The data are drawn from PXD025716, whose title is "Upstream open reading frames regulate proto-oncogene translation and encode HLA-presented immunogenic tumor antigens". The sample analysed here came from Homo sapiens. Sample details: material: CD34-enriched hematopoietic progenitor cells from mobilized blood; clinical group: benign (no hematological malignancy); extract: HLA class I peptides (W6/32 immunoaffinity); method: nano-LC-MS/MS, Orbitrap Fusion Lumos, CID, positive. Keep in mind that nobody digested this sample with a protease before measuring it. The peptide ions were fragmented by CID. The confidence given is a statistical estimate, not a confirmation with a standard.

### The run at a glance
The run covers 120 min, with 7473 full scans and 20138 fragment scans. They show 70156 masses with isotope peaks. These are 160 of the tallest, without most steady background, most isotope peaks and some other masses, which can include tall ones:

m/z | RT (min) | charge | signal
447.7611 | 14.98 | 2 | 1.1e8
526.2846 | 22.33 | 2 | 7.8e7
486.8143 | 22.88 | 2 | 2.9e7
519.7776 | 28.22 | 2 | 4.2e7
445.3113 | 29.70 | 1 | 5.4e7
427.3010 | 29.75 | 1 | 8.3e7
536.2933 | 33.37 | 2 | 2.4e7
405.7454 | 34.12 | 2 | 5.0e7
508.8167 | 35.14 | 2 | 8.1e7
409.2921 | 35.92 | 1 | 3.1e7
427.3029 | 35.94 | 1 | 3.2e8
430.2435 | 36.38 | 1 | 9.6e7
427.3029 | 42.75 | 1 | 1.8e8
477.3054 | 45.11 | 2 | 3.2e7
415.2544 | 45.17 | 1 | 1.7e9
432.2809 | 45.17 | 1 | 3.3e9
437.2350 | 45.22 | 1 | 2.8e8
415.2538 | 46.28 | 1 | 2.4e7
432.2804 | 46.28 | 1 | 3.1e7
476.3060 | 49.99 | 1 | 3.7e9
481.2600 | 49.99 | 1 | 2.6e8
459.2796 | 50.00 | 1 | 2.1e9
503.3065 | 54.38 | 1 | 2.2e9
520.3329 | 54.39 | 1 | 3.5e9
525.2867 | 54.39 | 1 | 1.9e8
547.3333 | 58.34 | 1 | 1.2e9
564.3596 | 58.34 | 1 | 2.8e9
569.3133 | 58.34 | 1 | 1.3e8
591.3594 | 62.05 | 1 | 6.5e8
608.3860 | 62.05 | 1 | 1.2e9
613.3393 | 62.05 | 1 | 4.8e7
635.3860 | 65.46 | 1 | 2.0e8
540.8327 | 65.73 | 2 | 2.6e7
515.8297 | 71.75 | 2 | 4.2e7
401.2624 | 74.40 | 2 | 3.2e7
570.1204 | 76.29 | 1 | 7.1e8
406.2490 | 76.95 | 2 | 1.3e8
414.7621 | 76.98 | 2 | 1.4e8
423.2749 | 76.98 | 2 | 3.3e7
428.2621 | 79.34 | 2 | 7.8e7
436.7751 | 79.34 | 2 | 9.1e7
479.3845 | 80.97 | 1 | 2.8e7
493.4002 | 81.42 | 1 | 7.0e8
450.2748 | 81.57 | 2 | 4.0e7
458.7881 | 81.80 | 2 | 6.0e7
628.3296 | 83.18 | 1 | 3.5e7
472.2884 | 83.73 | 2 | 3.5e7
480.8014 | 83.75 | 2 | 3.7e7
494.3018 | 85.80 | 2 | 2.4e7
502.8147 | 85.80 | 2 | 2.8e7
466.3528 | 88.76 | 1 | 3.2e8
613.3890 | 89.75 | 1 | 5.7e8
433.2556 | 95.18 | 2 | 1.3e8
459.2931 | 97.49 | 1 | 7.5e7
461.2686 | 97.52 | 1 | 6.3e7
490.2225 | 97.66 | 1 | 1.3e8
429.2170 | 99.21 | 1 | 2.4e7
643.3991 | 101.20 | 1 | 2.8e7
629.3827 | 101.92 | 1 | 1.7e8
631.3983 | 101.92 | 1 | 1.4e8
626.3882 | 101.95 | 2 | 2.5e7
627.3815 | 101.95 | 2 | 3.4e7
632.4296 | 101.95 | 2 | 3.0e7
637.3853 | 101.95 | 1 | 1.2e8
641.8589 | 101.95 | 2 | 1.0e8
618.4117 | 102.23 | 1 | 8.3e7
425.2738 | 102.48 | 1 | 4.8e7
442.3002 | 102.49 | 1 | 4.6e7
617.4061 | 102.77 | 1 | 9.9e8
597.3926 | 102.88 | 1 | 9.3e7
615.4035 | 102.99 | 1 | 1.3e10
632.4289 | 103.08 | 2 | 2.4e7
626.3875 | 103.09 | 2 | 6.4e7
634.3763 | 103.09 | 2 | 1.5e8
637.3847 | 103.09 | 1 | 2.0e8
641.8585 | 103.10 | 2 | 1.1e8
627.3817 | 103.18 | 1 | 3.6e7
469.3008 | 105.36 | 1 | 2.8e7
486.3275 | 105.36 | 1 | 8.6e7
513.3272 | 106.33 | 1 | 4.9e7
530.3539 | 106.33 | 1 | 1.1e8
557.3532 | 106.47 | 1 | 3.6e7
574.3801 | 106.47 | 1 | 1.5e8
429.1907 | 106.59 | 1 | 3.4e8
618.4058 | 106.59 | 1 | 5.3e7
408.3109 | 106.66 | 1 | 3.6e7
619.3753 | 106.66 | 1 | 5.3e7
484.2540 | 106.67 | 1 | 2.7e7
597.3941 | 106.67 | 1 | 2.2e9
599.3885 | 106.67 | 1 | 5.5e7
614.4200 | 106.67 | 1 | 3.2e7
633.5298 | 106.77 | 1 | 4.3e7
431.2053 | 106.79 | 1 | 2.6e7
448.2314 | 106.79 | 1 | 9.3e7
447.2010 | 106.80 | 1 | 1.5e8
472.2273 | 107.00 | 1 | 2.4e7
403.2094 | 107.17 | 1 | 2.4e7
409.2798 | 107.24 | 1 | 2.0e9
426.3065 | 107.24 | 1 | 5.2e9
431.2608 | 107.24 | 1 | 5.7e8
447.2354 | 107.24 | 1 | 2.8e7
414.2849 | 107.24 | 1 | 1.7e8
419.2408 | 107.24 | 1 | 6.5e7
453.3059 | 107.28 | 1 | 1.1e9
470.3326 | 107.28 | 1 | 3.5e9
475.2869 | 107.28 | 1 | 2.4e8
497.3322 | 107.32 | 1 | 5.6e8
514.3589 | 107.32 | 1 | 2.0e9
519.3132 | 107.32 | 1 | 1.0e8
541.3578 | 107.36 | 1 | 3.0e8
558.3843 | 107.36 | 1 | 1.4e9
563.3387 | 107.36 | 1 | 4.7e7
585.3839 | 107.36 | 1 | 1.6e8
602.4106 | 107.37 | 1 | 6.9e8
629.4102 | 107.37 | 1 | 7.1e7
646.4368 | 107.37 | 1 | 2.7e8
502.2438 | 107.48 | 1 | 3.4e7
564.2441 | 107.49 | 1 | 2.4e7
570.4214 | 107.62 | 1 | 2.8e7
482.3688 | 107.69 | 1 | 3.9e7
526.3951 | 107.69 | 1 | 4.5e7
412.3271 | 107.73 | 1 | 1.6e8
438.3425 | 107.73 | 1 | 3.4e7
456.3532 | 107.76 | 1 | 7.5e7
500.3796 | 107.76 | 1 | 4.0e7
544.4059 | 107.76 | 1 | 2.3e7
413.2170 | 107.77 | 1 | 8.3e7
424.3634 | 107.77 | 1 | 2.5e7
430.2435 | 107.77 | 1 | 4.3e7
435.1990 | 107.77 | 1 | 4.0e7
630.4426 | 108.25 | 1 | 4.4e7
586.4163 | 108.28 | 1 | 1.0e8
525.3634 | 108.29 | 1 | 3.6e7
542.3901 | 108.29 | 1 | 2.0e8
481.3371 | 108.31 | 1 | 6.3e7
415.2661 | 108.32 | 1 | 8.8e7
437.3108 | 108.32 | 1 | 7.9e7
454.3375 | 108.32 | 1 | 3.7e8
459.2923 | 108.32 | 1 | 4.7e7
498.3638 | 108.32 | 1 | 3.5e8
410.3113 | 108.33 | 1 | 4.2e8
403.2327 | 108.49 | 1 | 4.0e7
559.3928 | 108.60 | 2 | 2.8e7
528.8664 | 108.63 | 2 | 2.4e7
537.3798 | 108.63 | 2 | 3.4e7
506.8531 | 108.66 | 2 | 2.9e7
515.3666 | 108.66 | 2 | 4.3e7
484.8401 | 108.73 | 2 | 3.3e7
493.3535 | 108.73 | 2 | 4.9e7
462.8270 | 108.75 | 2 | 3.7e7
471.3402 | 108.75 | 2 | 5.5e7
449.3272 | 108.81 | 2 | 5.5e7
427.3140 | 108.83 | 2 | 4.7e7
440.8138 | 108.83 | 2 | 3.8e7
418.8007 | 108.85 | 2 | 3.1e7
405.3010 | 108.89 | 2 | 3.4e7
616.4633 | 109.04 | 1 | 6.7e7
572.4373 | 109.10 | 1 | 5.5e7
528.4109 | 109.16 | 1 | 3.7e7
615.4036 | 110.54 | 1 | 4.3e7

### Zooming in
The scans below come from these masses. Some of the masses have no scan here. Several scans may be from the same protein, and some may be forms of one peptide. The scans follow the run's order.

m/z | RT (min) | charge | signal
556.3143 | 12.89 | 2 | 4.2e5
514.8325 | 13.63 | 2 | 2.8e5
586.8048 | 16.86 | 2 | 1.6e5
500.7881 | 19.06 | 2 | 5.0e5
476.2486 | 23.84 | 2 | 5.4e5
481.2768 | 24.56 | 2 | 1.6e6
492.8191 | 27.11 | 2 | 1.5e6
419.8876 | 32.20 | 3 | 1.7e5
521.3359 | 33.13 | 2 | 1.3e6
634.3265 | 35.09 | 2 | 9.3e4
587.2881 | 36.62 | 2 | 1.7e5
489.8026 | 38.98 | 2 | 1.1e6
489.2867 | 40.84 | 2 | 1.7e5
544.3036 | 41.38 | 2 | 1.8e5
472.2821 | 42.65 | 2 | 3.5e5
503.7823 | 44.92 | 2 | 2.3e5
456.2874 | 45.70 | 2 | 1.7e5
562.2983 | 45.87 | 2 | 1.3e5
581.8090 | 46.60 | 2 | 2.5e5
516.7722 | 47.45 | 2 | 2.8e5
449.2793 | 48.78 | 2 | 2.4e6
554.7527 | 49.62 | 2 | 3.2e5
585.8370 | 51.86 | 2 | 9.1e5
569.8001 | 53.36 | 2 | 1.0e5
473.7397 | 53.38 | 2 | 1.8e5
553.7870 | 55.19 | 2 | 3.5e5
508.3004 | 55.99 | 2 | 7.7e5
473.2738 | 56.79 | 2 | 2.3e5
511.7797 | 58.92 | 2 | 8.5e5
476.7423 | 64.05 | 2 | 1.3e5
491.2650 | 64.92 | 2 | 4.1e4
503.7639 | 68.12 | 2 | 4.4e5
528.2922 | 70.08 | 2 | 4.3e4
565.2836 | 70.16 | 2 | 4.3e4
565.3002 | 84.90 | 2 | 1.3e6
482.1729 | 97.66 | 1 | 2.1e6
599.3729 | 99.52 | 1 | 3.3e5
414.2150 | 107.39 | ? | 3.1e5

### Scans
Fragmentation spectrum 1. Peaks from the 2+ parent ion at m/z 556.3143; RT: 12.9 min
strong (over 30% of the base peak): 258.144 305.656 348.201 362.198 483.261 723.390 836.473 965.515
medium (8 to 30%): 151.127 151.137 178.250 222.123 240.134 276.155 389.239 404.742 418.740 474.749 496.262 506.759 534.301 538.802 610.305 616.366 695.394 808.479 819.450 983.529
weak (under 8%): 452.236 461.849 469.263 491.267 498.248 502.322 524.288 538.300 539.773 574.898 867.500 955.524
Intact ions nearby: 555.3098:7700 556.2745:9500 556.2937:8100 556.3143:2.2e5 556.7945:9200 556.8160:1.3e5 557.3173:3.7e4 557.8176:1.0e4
Assignment: RTTHNIIEK, 99%
From: Sterol regulatory element-binding protein 2 (SREBF2, Q12772)
Fragment assignments:
b7: 836.473
b8: 965.515
b6: 723.390
b8^2+: 483.261
b6^2+: 362.198
b5^2+: 305.656
y2-H2O: 258.144
b7^2+: 418.740
y3: 389.239
b4: 496.262
a6: 695.394
b5: 610.305
a7: 808.479
y2: 276.155
b8-NH3^2+: 474.749
b7-NH3: 819.450
y5: 616.366
y4: 502.322
y8: 955.524

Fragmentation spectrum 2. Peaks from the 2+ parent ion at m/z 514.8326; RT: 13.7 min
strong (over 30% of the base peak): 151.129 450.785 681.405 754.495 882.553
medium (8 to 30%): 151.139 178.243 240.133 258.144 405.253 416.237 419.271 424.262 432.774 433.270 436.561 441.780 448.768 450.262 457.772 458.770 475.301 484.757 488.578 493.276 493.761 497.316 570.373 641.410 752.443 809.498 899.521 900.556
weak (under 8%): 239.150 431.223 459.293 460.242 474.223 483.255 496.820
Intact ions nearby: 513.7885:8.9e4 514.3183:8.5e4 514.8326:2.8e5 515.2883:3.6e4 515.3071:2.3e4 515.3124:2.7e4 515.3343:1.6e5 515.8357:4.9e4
Assignment: ATRKLALQK, 99%
From: DnaJ homolog subfamily A member 1 (DNAJA1, P31689)
Fragment assignments:
b8: 882.553
b7: 754.495
b8^2+: 441.780
b6: 641.410
b8-NH3^2+: 433.270
b8-H2O^2+: 432.774
y2-NH3: 258.144
b5: 570.373
y4: 459.293

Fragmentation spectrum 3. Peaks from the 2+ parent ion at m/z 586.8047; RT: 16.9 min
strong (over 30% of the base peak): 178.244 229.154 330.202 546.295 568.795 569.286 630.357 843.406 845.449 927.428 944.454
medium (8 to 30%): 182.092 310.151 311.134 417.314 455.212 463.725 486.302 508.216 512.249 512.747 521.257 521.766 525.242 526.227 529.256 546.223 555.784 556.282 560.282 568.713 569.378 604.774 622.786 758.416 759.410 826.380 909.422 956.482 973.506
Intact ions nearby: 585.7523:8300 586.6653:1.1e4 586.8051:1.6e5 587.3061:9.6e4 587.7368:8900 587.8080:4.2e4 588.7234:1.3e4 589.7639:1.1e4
Assignment: QAQSQGSRTPL, 99%
From: Beta/gamma crystallin domain-containing protein 1 (CRYBG1, Q9Y4K1)
Fragment assignments:
b9-NH3: 927.428
y6: 630.357
b9: 944.454
y2: 229.154
y8: 845.449
b8: 843.406
y3: 330.202
b10^2+: 521.257
y9: 973.506
b3-NH3: 311.134
y4: 486.302
b8-NH3: 826.380
y9-NH3: 956.482
b5-H2O: 525.242
y7: 758.416
b10-NH3^2+: 512.747
b3-H2O: 310.151
b2-H2O: 182.092
b5-NH3: 526.227
b10-H2O^2+: 512.249
b9-H2O^2+: 463.725

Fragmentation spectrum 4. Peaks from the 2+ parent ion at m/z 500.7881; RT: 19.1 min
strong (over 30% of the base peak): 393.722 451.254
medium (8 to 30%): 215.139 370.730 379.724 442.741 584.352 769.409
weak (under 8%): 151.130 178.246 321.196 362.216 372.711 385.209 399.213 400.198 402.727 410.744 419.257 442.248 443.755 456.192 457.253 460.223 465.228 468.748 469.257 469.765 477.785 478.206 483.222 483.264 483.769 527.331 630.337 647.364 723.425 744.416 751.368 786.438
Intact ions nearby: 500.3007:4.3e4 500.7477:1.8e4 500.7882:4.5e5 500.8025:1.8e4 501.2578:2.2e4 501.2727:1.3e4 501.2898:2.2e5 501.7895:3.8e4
Assignment: YPRGGVRPV, 99%
From: GEM-interacting protein (GMIP, Q9P107)
Fragment assignments:
b7^2+: 393.722
y6: 584.352
b7-NH3: 769.409
y7^2+: 370.730
y2: 215.139
b6: 630.337
y8-NH3^2+: 410.744
b8^2+: 442.248
b7-NH3^2+: 385.209
y7-NH3^2+: 362.216
b3-H2O: 399.213
y8^2+: 419.257
b3-NH3: 400.198
y7-NH3: 723.425
y5: 527.331
b7: 786.438

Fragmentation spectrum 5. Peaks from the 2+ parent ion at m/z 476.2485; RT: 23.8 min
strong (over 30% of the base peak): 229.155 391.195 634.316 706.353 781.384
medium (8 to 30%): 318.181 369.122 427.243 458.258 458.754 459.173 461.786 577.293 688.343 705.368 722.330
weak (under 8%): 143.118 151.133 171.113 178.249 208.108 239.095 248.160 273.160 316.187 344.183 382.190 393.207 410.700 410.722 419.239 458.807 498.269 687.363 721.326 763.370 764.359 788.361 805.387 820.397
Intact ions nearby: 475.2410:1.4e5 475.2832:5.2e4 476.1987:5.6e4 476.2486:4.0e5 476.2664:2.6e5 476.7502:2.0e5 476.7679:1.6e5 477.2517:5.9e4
Assignment: GLFGNSQTK, 99%
From: Nuclear pore complex protein Nup98-Nup96 (NUP98, P52948)
Fragment assignments:
y7^2+: 391.195
y7: 781.384
y6: 634.316
b3: 318.181
y5: 577.293
y7-H2O^2+: 382.190
b2: 171.113
y2: 248.160
a2: 143.118
y7-NH3: 764.359
y7-H2O: 763.370
b8-NH3: 788.361
b8: 805.387

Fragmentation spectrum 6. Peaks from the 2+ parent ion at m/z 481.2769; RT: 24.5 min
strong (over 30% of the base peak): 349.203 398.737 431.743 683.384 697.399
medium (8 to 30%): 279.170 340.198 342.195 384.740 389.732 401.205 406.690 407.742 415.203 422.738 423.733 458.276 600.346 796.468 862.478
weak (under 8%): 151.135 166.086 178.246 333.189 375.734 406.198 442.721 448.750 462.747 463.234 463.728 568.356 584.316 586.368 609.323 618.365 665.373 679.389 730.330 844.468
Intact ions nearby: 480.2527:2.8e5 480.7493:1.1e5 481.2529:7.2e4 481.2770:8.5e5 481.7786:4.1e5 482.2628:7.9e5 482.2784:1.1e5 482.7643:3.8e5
Assignment: VPRKSDLF, 99%
From: Coronin-1C (CORO1C, Q9ULV4) (or a close relative)
Fragment assignments:
b7^2+: 398.737
internal PRKSDL: 697.399
b6: 683.384
y7^2+: 431.743
b7: 796.468
y7-H2O^2+: 422.738
b6^2+: 342.195
y2: 279.170
b7-H2O^2+: 389.732
y7: 862.478
y1: 166.086
b6-H2O: 665.373
y5: 609.323
y7-H2O: 844.468
b5: 568.356
b6-H2O^2+: 333.189
internal PRKSD: 584.316

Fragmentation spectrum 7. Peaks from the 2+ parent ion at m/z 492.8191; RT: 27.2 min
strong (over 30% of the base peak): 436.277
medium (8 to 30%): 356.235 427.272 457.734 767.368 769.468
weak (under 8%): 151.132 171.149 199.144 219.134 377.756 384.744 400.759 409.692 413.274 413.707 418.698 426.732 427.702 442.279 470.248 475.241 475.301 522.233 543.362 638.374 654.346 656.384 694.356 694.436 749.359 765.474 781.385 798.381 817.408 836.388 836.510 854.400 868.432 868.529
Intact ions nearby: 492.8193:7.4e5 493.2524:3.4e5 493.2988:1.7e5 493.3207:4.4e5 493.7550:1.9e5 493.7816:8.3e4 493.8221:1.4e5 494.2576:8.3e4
Assignment: VVSRIRAAL, 99%
From: Na(+)/H(+) exchange regulatory cofactor NHE-RF1 (NHERF1, O14745)
Fragment assignments:
y7-NH3: 769.468
b8^2+: 427.272
b6^2+: 356.235
a2: 171.149
y5: 543.362
b8-NH3: 836.510
b7-NH3: 765.474
b2: 199.144
y8-NH3: 868.529
b4: 442.279
b6-NH3: 694.436
y7-H2O^2+: 384.744

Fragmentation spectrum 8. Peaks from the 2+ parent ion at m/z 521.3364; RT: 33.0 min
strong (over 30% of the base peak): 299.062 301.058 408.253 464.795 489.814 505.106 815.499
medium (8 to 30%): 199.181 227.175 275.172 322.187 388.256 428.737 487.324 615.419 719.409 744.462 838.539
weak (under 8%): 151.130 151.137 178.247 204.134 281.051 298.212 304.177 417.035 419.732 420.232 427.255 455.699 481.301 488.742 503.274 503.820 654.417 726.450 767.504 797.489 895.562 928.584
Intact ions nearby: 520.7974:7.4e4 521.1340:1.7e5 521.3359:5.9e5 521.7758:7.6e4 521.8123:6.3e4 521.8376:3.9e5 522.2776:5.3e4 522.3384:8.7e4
Assignment: LLAEKVLAGK, 99%
From: Guanine nucleotide-binding protein G(s) subunit alpha isoforms short (GNAS, P63092)
Fragment assignments:
y8: 815.499
y8^2+: 408.253
y9^2+: 464.795
a2: 199.181
y7: 744.462
y6: 615.419
b2: 227.175
y5: 487.324
y4: 388.256
b8: 838.539
y3: 275.172
b7: 767.504
y8-H2O: 797.489
b6: 654.417
b9: 895.562
b4: 427.255
y7-H2O: 726.450
y2: 204.134
y9: 928.584
b3: 298.212

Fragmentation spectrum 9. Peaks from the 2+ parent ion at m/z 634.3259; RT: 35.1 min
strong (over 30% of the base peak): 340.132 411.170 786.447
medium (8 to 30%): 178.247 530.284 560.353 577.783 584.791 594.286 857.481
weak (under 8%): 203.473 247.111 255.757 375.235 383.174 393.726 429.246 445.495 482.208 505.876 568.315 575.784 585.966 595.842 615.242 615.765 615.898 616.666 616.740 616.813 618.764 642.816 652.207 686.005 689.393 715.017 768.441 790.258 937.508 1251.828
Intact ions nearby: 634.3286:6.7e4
Assignment: [Gln->pyro-Glu]-QPMAAPEGKRSL, 99%
From: EP300-interacting inhibitor of differentiation 1 (EID1, Q9Y6B2)
Fragment assignments:
y7: 786.447
b4: 411.170
b3: 340.132
y5: 560.353
y8: 857.481
y10^2+: 530.284
b5: 482.208
y8^2+: 429.246
a4: 383.174
y6: 689.393
y7^2+: 393.726
y3: 375.235
y7-H2O: 768.441
internal PEGKR: 568.315

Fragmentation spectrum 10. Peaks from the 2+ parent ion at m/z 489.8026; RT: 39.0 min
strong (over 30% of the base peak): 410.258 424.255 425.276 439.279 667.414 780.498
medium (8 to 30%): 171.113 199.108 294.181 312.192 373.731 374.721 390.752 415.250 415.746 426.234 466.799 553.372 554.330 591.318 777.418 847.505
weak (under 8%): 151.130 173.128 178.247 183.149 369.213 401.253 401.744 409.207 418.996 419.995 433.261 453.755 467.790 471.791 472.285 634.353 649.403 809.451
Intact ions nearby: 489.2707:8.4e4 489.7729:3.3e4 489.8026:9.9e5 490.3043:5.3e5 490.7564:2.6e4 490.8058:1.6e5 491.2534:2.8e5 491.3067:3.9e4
Assignment: TPINKPPVL, 99%
From: AT-rich interactive domain-containing protein 4A (ARID4A, P29374)
Fragment assignments:
y8^2+: 439.279
y6: 667.414
b8^2+: 424.255
y7: 780.498
y4: 425.276
y5: 553.372
b3: 312.192
y7^2+: 390.752
b8-H2O^2+: 415.250
b2: 199.108
b8: 847.505
b5: 554.330
b8-NH3^2+: 415.746
b4: 426.234
a2: 171.113
b3-H2O: 294.181
b7^2+: 374.721
b4-NH3: 409.207
b6-NH3: 634.353

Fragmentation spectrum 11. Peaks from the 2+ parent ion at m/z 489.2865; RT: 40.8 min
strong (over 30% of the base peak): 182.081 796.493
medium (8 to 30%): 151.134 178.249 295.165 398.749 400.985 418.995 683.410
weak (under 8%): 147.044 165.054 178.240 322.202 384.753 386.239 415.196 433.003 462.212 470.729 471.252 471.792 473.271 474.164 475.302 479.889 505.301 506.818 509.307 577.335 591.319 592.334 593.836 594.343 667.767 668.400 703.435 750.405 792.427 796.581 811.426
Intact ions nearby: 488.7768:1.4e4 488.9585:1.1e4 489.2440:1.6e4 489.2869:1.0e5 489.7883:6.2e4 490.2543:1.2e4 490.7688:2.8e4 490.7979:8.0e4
Assignment: KVSASPLLY, 99%
From: Transferrin receptor protein 1 (TFRC, P02786)
Fragment assignments:
b8: 796.493
y1: 182.081
b7: 683.410
b8^2+: 398.749
y2: 295.165
b4: 386.239
b5: 473.271
y4: 505.301
y5: 592.334
y7: 750.405

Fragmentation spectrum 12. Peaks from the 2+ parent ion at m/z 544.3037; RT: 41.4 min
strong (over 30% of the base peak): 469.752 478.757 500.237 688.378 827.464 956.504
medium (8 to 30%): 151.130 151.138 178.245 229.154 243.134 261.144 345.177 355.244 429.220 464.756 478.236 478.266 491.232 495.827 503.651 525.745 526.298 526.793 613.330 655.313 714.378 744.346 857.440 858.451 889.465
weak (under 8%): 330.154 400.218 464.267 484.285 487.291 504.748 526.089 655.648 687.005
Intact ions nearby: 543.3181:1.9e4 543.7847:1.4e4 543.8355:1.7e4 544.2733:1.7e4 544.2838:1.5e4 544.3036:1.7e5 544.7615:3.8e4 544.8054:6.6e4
Assignment: VVREETLEL, 99%
From: Transmembrane protein 161A (TMEM161A, Q9NX61)
Fragment assignments:
b8^2+: 478.757
b7: 827.464
b8-H2O^2+: 469.752
b8: 956.504
y2-H2O: 243.134
y2: 261.144
y7: 889.465
b6: 714.378
b5: 613.330
b3: 355.244
b4: 484.285

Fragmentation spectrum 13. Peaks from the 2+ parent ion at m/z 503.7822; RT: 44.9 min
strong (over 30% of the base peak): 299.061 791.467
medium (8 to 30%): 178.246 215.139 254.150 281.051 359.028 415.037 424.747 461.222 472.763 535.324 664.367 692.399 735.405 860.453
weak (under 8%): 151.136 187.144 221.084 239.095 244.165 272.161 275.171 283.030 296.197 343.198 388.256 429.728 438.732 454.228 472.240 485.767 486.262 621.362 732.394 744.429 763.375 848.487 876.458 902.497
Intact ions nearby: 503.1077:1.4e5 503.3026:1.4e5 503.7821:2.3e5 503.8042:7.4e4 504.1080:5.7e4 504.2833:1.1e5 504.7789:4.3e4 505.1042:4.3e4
Assignment: GTLAEFIQK, 99%
From: Serine/threonine-protein kinase Nek8 (NEK8, Q86SG6)
Fragment assignments:
y6: 735.405
y5: 664.367
y7^2+: 424.747
b3-H2O: 254.150
y4: 535.324
b8: 860.453
b4: 343.198
b5: 472.240
y7: 848.487
y2: 275.171
b7: 732.394
y3: 388.256
a3: 244.165
b5-H2O: 454.228
b3: 272.161

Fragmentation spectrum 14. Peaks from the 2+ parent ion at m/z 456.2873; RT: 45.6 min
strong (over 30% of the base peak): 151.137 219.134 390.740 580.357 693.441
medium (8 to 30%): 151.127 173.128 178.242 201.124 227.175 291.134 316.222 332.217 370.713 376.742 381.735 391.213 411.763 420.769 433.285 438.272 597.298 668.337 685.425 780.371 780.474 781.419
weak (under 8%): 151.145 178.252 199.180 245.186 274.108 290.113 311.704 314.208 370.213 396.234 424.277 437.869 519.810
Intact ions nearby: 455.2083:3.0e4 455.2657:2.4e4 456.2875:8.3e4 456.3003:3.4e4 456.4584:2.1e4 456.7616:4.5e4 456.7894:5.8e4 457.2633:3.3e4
Assignment: APARAILSL, 90%
From: Solute carrier family 23 member 2 (SLC23A2, Q9UGH3)
Fragment assignments:
b7: 693.441
b6: 580.357
y2: 219.134
b8^2+: 390.740
b8: 780.474
y8^2+: 420.769
y3: 332.217
y2-H2O: 201.124
b8-H2O^2+: 381.735
y8-H2O^2+: 411.763
internal IL: 227.175
internal IL-CO: 199.180
y3-H2O: 314.208
b4: 396.234

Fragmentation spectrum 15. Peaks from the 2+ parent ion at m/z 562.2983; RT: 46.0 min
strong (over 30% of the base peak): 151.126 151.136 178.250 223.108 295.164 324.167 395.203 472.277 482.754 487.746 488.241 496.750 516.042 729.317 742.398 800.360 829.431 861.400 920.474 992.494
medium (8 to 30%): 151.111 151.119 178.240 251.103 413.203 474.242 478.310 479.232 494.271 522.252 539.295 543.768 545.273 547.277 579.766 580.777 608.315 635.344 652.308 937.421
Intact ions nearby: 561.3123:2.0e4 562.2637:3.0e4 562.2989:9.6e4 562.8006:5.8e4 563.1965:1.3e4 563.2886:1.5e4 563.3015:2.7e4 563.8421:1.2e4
Assignment: FPRNNISYL, 90%
From: Protein jagunal homolog 1 (JAGN1, Q8N5M9)
Fragment assignments:
b8^2+: 496.750
b7: 829.431
b6: 742.398
b8-NH3^2+: 488.241
y2: 295.164
b8-H2O^2+: 487.746
b8: 992.494

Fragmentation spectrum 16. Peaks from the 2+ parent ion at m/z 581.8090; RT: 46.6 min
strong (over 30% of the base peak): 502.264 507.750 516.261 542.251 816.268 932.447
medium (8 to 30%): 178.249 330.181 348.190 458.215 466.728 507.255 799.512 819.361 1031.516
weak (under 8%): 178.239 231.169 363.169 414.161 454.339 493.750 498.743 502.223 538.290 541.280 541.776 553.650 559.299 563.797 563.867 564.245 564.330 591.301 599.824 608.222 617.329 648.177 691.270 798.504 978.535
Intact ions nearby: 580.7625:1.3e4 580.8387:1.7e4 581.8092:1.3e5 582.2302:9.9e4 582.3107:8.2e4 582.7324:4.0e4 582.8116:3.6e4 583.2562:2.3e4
Assignment: SPNDYNKLVL, 99%
From: AT-rich interactive domain-containing protein 2 (ARID2, Q68CP9)
Fragment assignments:
b9^2+: 516.261
b9-NH3^2+: 507.750
b8: 932.447
b9: 1031.516
b9-H2O^2+: 507.255
b8^2+: 466.728
b7: 819.361
b8-NH3^2+: 458.215
y2: 231.169
b4: 414.161
y9^2+: 538.290
y4-H2O: 454.339
b6: 691.270
y8: 978.535

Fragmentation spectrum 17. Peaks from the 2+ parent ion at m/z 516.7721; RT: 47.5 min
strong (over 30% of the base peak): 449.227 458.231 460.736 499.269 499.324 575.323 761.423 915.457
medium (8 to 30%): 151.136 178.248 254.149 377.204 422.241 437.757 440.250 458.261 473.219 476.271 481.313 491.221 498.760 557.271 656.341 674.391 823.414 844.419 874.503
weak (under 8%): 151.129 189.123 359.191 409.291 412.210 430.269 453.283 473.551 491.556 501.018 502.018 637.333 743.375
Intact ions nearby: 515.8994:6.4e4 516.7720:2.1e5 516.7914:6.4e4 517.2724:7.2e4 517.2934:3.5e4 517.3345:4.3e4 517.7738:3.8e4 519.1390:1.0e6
Assignment: YPAPQVSTAV, 99%
From: Tubulin alpha-1A chain (TUBA1A, Q71U36) (or a close relative)
Fragment assignments:
b9: 915.457
b6: 656.341
b5: 557.271
b8: 844.419
y5: 476.271
y4: 377.204
y5-H2O: 458.261
b7: 743.375
y4-H2O: 359.191
y2: 189.123

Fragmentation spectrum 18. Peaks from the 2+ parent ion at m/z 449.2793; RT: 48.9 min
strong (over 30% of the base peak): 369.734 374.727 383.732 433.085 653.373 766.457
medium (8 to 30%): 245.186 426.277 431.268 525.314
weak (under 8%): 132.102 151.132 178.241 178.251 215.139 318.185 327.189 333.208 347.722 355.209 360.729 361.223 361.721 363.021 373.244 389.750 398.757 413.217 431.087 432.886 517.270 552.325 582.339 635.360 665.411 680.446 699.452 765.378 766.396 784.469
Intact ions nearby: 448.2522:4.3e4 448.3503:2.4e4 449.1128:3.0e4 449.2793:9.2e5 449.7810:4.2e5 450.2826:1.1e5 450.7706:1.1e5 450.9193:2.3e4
Assignment: TPRGLGALL, 99%
From: Adhesion G protein-coupled receptor G3 (ADGRG3, Q86Y34)
Fragment assignments:
b8^2+: 383.732
b8-H2O^2+: 374.727
b8: 766.457
b7: 653.373
y2: 245.186
b5: 525.314
b7^2+: 327.189
y1: 132.102
b6: 582.339
b7-H2O^2+: 318.185
y8^2+: 398.757
internal PRGLGA: 552.325
b3: 355.209
y4: 373.244
b7-H2O: 635.360
y7: 699.452

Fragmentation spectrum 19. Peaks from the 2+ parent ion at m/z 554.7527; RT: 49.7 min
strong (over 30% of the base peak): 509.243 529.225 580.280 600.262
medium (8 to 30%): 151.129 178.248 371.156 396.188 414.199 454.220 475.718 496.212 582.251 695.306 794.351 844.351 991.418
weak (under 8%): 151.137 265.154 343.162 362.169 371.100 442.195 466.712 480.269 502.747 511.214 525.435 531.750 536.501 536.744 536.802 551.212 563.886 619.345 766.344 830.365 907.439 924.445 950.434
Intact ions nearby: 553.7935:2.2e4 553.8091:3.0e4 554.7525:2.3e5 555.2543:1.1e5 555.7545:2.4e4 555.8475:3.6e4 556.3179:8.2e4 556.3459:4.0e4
Assignment: SAPSADAPM[Oxidation]FV, 99%
From: Glyceraldehyde-3-phosphate dehydrogenase (GAPDH, P04406)
Fragment assignments:
y4: 509.243
y5: 580.280
b7: 600.262
b6: 529.225
y6: 695.306
b7-H2O: 582.251
b5: 414.199
b9: 844.351
internal PSAD: 371.156
b10: 991.418
b5-H2O: 396.188
y2: 265.154
b6-H2O: 511.214
y9: 950.434
y7: 766.344
internal PSADA: 442.195
b4: 343.162

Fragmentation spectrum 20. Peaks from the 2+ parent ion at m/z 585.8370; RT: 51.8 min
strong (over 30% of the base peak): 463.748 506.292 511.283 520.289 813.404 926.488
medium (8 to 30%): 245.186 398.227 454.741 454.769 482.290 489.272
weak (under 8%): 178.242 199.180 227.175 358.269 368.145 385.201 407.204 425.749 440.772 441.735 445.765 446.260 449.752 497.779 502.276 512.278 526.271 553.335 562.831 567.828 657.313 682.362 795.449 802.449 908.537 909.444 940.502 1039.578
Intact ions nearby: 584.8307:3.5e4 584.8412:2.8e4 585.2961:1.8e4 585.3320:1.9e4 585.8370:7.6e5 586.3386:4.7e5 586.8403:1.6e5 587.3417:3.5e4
Assignment: MPRNGTGVLIL, 99%
From: ATP-dependent RNA helicase DDX18 (DDX18, Q9NVP1)
Fragment assignments:
b10^2+: 520.289
b9: 926.488
b10-H2O^2+: 511.283
b9^2+: 463.748
b8: 813.404
b9-H2O^2+: 454.741
y2: 245.186
y2-H2O: 227.175
b6: 657.313
b3: 385.201
b10: 1039.578
b8^2+: 407.204
y3: 358.269
internal PRNGT: 526.271

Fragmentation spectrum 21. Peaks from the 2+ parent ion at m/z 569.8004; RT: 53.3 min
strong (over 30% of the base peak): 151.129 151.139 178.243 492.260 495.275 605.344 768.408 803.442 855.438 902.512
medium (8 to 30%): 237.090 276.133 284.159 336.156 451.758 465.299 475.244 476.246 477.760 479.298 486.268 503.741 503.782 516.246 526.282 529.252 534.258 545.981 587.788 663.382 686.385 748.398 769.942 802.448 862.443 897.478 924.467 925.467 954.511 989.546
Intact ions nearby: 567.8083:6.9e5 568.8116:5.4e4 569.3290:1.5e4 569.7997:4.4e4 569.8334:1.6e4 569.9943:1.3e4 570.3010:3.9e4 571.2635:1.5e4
Assignment: SPVSYLRVSM, 99%
From: Nuclear pore membrane glycoprotein 210 (NUP210, Q8TEM1)
Fragment assignments:
y7: 855.438
y6: 768.408
y5: 605.344
b9^2+: 495.275
y4: 492.260
b8: 902.512
b7: 803.442
b9: 989.546
y9^2+: 526.282
b3: 284.159
b8^2+: 451.758
y8: 954.511
y3: 336.156
b9-H2O^2+: 486.268
b5: 534.258
b5-H2O: 516.246
y2: 237.090
y8^2+: 477.760

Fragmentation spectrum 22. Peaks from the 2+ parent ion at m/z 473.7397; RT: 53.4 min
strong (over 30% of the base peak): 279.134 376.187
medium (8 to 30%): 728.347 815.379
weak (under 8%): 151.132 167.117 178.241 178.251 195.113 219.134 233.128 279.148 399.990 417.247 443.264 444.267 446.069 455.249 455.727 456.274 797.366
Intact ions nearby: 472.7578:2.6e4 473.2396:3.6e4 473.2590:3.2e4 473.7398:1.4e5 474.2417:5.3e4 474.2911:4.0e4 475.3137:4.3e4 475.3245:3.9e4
Assignment: SPLESDVSL, 90%
From: BBSome complex member BBS2 (BBS2, Q9BXC9)
Fragment assignments:
b7: 728.347
b8: 815.379
y2: 219.134
b8-H2O: 797.366

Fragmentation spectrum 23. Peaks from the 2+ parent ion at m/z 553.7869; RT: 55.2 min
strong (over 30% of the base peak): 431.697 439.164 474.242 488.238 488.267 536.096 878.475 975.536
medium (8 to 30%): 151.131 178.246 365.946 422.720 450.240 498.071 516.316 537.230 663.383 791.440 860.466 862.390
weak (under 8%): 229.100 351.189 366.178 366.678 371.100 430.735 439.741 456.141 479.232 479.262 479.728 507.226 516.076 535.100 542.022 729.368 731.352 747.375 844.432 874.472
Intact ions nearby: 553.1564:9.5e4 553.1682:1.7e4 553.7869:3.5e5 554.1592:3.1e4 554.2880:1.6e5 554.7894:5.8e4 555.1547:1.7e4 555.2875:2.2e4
Assignment: MPSQFRDIL, 99%
From: Histone acetyltransferase p300 (EP300, Q09472)
Fragment assignments:
y8^2+: 488.267
b8^2+: 488.238
y8: 975.536
b7^2+: 431.697
y7: 878.475
y5: 663.383
y6: 791.440
y7-H2O: 860.466
y4: 516.316
b7: 862.390
y7-H2O^2+: 430.735
b8-NH3^2+: 479.728
b8-H2O^2+: 479.232
y7^2+: 439.741
y8-H2O^2+: 479.262
b2: 229.100
internal PSQFRD: 731.352

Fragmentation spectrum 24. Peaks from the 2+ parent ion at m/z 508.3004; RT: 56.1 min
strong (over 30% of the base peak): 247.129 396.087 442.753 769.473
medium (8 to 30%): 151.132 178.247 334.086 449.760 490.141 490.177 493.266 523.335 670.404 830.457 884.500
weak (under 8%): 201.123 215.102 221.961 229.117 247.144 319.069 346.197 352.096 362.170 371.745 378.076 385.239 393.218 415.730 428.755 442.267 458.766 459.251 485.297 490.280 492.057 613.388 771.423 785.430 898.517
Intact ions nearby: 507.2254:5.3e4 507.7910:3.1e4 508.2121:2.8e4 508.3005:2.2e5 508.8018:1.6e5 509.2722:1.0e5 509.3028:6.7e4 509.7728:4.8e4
Assignment: VPRAVFVDL, 99%
From: Tubulin alpha-1A chain (TUBA1A, Q71U36) (or a close relative)
Fragment assignments:
b8^2+: 442.753
b7: 769.473
y2: 247.129
b8: 884.500
b6: 670.404
b5: 523.335
y8-H2O^2+: 449.760
y4: 493.266
y8-H2O: 898.517
y8^2+: 458.766
internal VD: 215.102
y2-H2O: 229.117
y3: 346.197
internal FVD: 362.170
b7^2+: 385.239
internal VF: 247.144

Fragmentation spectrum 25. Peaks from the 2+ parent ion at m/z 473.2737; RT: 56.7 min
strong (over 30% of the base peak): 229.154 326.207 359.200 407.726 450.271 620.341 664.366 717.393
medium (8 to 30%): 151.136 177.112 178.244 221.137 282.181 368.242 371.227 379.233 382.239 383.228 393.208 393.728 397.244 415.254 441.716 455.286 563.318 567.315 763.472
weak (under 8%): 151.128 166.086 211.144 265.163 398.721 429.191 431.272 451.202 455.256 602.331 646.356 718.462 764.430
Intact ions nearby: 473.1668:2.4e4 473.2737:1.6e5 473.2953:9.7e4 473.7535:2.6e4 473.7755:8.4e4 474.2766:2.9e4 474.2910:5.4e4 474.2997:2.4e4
Assignment: LPAPPSGPPI, 98%
From: Protein PRRC1 (PRRC1, Q96M27)
Fragment assignments:
b8: 717.393
y7: 664.366
b7: 620.341
y2: 229.154
y3: 326.207
b3: 282.181
b6: 563.318
y4: 383.228
y6: 567.315
b4: 379.233
b2: 211.144
y7-H2O: 646.356
b7-H2O: 602.331

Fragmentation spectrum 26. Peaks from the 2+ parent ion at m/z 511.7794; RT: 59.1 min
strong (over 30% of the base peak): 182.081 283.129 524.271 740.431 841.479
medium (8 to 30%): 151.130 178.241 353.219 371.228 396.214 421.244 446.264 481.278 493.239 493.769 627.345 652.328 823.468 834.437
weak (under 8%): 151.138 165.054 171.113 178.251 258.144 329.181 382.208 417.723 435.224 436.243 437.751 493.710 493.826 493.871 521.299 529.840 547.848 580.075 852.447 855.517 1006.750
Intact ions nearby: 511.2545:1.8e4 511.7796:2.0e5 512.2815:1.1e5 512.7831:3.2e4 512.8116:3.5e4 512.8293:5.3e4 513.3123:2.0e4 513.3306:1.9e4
Assignment: AVSLQQLTY, 99%
From: Poly(A) RNA polymerase GLD2 (TENT2, Q6PIY7)
Fragment assignments:
b8: 841.479
y4: 524.271
b7: 740.431
y2: 283.129
y1: 182.081
b6: 627.345
y7-H2O: 834.437
y3: 396.214
b4-H2O: 353.219
y5: 652.328
b8-H2O: 823.468
b4: 371.228
b5-H2O: 481.278
y7: 852.447
b3: 258.144
b2: 171.113
internal SLQ: 329.181

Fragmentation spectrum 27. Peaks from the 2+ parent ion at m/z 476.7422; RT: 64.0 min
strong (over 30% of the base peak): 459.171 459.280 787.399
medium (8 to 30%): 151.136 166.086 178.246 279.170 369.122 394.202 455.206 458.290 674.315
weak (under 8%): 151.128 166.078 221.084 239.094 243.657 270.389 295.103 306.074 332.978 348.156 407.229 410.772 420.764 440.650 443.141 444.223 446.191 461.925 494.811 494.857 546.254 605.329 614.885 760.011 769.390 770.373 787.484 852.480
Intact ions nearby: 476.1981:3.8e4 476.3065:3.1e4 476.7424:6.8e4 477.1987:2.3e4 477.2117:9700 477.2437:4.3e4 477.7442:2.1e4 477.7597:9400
Assignment: SPYPTQLF, 98%
From: ETS-related transcription factor Elf-1 (ELF1, P32519)
Fragment assignments:
b7: 787.399
y1: 166.086
b6: 674.315
y2: 279.170
b7-H2O: 769.390
b7-NH3: 770.373
y5: 605.329
y3: 407.229
b5: 546.254
b3: 348.156

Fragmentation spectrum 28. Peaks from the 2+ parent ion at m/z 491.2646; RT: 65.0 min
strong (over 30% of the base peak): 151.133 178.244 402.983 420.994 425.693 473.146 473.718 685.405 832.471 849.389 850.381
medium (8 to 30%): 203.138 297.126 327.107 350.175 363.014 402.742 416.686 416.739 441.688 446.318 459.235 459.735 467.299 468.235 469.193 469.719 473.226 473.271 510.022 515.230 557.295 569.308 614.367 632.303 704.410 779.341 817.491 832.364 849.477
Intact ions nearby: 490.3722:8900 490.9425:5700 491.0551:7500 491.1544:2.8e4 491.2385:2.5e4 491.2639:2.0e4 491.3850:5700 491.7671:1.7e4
Assignment: GPKALFAFM, 99%
From: Nck-associated protein 1-like (NCKAP1L, P55160)
Fragment assignments:
b8: 832.471
b7: 685.405
b8^2+: 416.739
b6: 614.367
y2: 297.126
y4: 515.230
b5: 467.299

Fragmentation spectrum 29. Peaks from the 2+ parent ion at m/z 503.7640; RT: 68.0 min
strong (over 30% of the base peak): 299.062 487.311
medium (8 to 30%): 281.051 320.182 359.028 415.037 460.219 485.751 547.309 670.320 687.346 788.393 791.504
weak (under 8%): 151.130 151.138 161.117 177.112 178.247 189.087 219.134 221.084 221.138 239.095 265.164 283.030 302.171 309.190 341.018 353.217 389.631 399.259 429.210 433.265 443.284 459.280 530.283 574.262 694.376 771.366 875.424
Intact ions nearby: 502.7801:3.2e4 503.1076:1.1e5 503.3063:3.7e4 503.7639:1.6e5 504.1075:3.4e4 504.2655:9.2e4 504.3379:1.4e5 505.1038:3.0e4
Assignment: GPSAFNITSL, 99%
From: WW domain-containing adapter protein with coiled-coil (WAC, Q9BTA9)
Fragment assignments:
y5: 547.309
b7: 687.346
b5: 460.219
y3: 320.182
b8: 788.393
b7-NH3: 670.320
b6: 574.262
y4: 433.265
b9: 875.424
y2: 219.134
y6: 694.376
b8-NH3: 771.366
y3-H2O: 302.171
y5-NH3: 530.283

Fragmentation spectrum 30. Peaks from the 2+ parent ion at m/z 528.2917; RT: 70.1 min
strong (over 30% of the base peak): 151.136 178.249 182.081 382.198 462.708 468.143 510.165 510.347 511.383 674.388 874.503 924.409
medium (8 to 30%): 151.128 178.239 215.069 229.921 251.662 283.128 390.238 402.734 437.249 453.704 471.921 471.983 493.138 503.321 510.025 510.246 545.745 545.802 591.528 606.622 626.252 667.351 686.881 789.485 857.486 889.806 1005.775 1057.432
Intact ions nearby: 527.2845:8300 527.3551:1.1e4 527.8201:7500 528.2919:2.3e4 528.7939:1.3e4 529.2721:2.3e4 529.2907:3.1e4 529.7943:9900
Assignment: ILYLGNVTY, 99%
From: Unconventional myosin-IXb (MYO9B, Q13459)
Fragment assignments:
b8: 874.503
y3: 382.198
b6: 674.388
y1: 182.081
y2: 283.128
b4: 503.321
b3: 390.238

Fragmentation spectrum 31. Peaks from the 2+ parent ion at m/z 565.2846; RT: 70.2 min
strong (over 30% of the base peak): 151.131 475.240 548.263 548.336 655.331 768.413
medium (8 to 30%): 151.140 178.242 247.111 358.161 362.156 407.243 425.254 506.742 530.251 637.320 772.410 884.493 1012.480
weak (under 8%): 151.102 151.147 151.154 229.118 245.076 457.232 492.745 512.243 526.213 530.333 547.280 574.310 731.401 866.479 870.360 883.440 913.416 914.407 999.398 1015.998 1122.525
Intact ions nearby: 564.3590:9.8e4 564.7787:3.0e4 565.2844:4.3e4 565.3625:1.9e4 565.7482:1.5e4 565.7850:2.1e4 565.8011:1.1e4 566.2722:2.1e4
Assignment: DLEPTVIDEV, 99%
From: Tubulin alpha-1A chain (TUBA1A, Q71U36) (or a close relative)
Fragment assignments:
b6: 655.331
y4: 475.240
b7: 768.413
y3: 362.156
y7: 772.410
b9: 1012.480
b3: 358.161
b6-H2O: 637.320
b8: 883.440
y5: 574.310
b2: 229.118
y4-H2O: 457.232

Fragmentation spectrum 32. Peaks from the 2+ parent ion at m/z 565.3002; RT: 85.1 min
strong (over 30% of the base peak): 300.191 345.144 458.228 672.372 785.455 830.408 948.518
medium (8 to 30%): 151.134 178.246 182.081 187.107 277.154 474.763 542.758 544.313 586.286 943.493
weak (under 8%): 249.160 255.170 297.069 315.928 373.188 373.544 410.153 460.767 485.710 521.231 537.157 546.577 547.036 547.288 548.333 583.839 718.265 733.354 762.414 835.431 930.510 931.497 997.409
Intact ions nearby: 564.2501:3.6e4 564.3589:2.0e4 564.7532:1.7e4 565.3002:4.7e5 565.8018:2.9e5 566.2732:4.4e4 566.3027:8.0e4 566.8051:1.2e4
Assignment: SVLPFQIYY, 99%
From: S-geranylgeranyl-glutathione receptor P2RY8 (P2RY8, Q86VZ1)
Fragment assignments:
y6: 830.408
b8: 948.518
b6: 672.372
b7: 785.455
y3: 458.228
y2: 345.144
b3: 300.191
y1: 182.081
y4: 586.286
b5: 544.313
b2: 187.107
y7: 943.493
internal IY: 277.154
b8-H2O: 930.510
y5: 733.354
internal IY-CO: 249.160
b8-NH3: 931.497
internal PFQ: 373.188

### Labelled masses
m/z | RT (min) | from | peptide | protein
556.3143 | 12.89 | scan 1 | RTTHNIIEK | SREBF2
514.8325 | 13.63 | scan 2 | ATRKLALQK | DNAJA1
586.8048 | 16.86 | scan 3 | QAQSQGSRTPL | CRYBG1
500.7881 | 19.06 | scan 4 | YPRGGVRPV | GMIP
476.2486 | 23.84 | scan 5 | GLFGNSQTK | NUP98
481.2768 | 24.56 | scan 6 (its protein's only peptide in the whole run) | VPRKSDLF | CORO1C (or a close relative) (rests on one peptide)
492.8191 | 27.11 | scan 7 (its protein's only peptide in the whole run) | VVSRIRAAL | NHERF1 (rests on one peptide)
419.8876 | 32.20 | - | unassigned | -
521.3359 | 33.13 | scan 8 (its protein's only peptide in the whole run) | LLAEKVLAGK | GNAS (rests on one peptide)
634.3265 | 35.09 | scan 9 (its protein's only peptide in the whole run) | [Gln->pyro-Glu]-QPMAAPEGKRSL | EID1 (rests on one peptide)
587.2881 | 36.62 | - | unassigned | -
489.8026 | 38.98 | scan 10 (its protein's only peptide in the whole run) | TPINKPPVL | ARID4A (rests on one peptide)
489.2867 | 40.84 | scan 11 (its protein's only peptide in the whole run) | KVSASPLLY | TFRC (rests on one peptide)
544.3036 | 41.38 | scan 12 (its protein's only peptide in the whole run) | VVREETLEL | TMEM161A (rests on one peptide)
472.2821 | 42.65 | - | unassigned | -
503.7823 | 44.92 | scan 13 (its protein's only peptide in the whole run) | GTLAEFIQK | NEK8 (rests on one peptide)
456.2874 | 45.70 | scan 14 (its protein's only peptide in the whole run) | APARAILSL | SLC23A2 (rests on one peptide)
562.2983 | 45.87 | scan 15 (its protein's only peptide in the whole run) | FPRNNISYL | JAGN1 (rests on one peptide)
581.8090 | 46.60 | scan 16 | SPNDYNKLVL | ARID2
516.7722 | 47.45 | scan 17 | YPAPQVSTAV | TUBA1A (or a close relative)
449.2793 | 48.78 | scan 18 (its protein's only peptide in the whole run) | TPRGLGALL | ADGRG3 (rests on one peptide)
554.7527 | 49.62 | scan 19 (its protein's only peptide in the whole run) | SAPSADAPM[Oxidation]FV | GAPDH (rests on one peptide)
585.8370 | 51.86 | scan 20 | MPRNGTGVLIL | DDX18
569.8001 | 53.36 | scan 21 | SPVSYLRVSM | NUP210
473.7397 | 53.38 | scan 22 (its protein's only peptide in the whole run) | SPLESDVSL | BBS2 (rests on one peptide)
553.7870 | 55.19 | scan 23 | MPSQFRDIL | EP300
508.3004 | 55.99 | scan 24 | VPRAVFVDL | TUBA1A (or a close relative)
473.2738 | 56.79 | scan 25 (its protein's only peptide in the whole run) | LPAPPSGPPI | PRRC1 (rests on one peptide)
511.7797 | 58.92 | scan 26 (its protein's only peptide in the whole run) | AVSLQQLTY | TENT2 (rests on one peptide)
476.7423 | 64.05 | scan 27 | SPYPTQLF | ELF1
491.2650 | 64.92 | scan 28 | GPKALFAFM | NCKAP1L
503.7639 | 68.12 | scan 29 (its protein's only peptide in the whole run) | GPSAFNITSL | WAC (rests on one peptide)
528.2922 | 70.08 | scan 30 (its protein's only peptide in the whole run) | ILYLGNVTY | MYO9B (rests on one peptide)
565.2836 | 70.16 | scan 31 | DLEPTVIDEV | TUBA1A (or a close relative)
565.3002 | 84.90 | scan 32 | SVLPFQIYY | P2RY8
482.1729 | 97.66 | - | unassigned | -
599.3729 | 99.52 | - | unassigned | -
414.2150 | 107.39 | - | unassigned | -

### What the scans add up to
- Scans 17, 24 and 31: 3 peptides of Tubulin alpha-1A chain (TUBA1A, Q71U36). These scans cover residues 62-78 and 172-181 of its 451 residues. Each could also come from a close relative.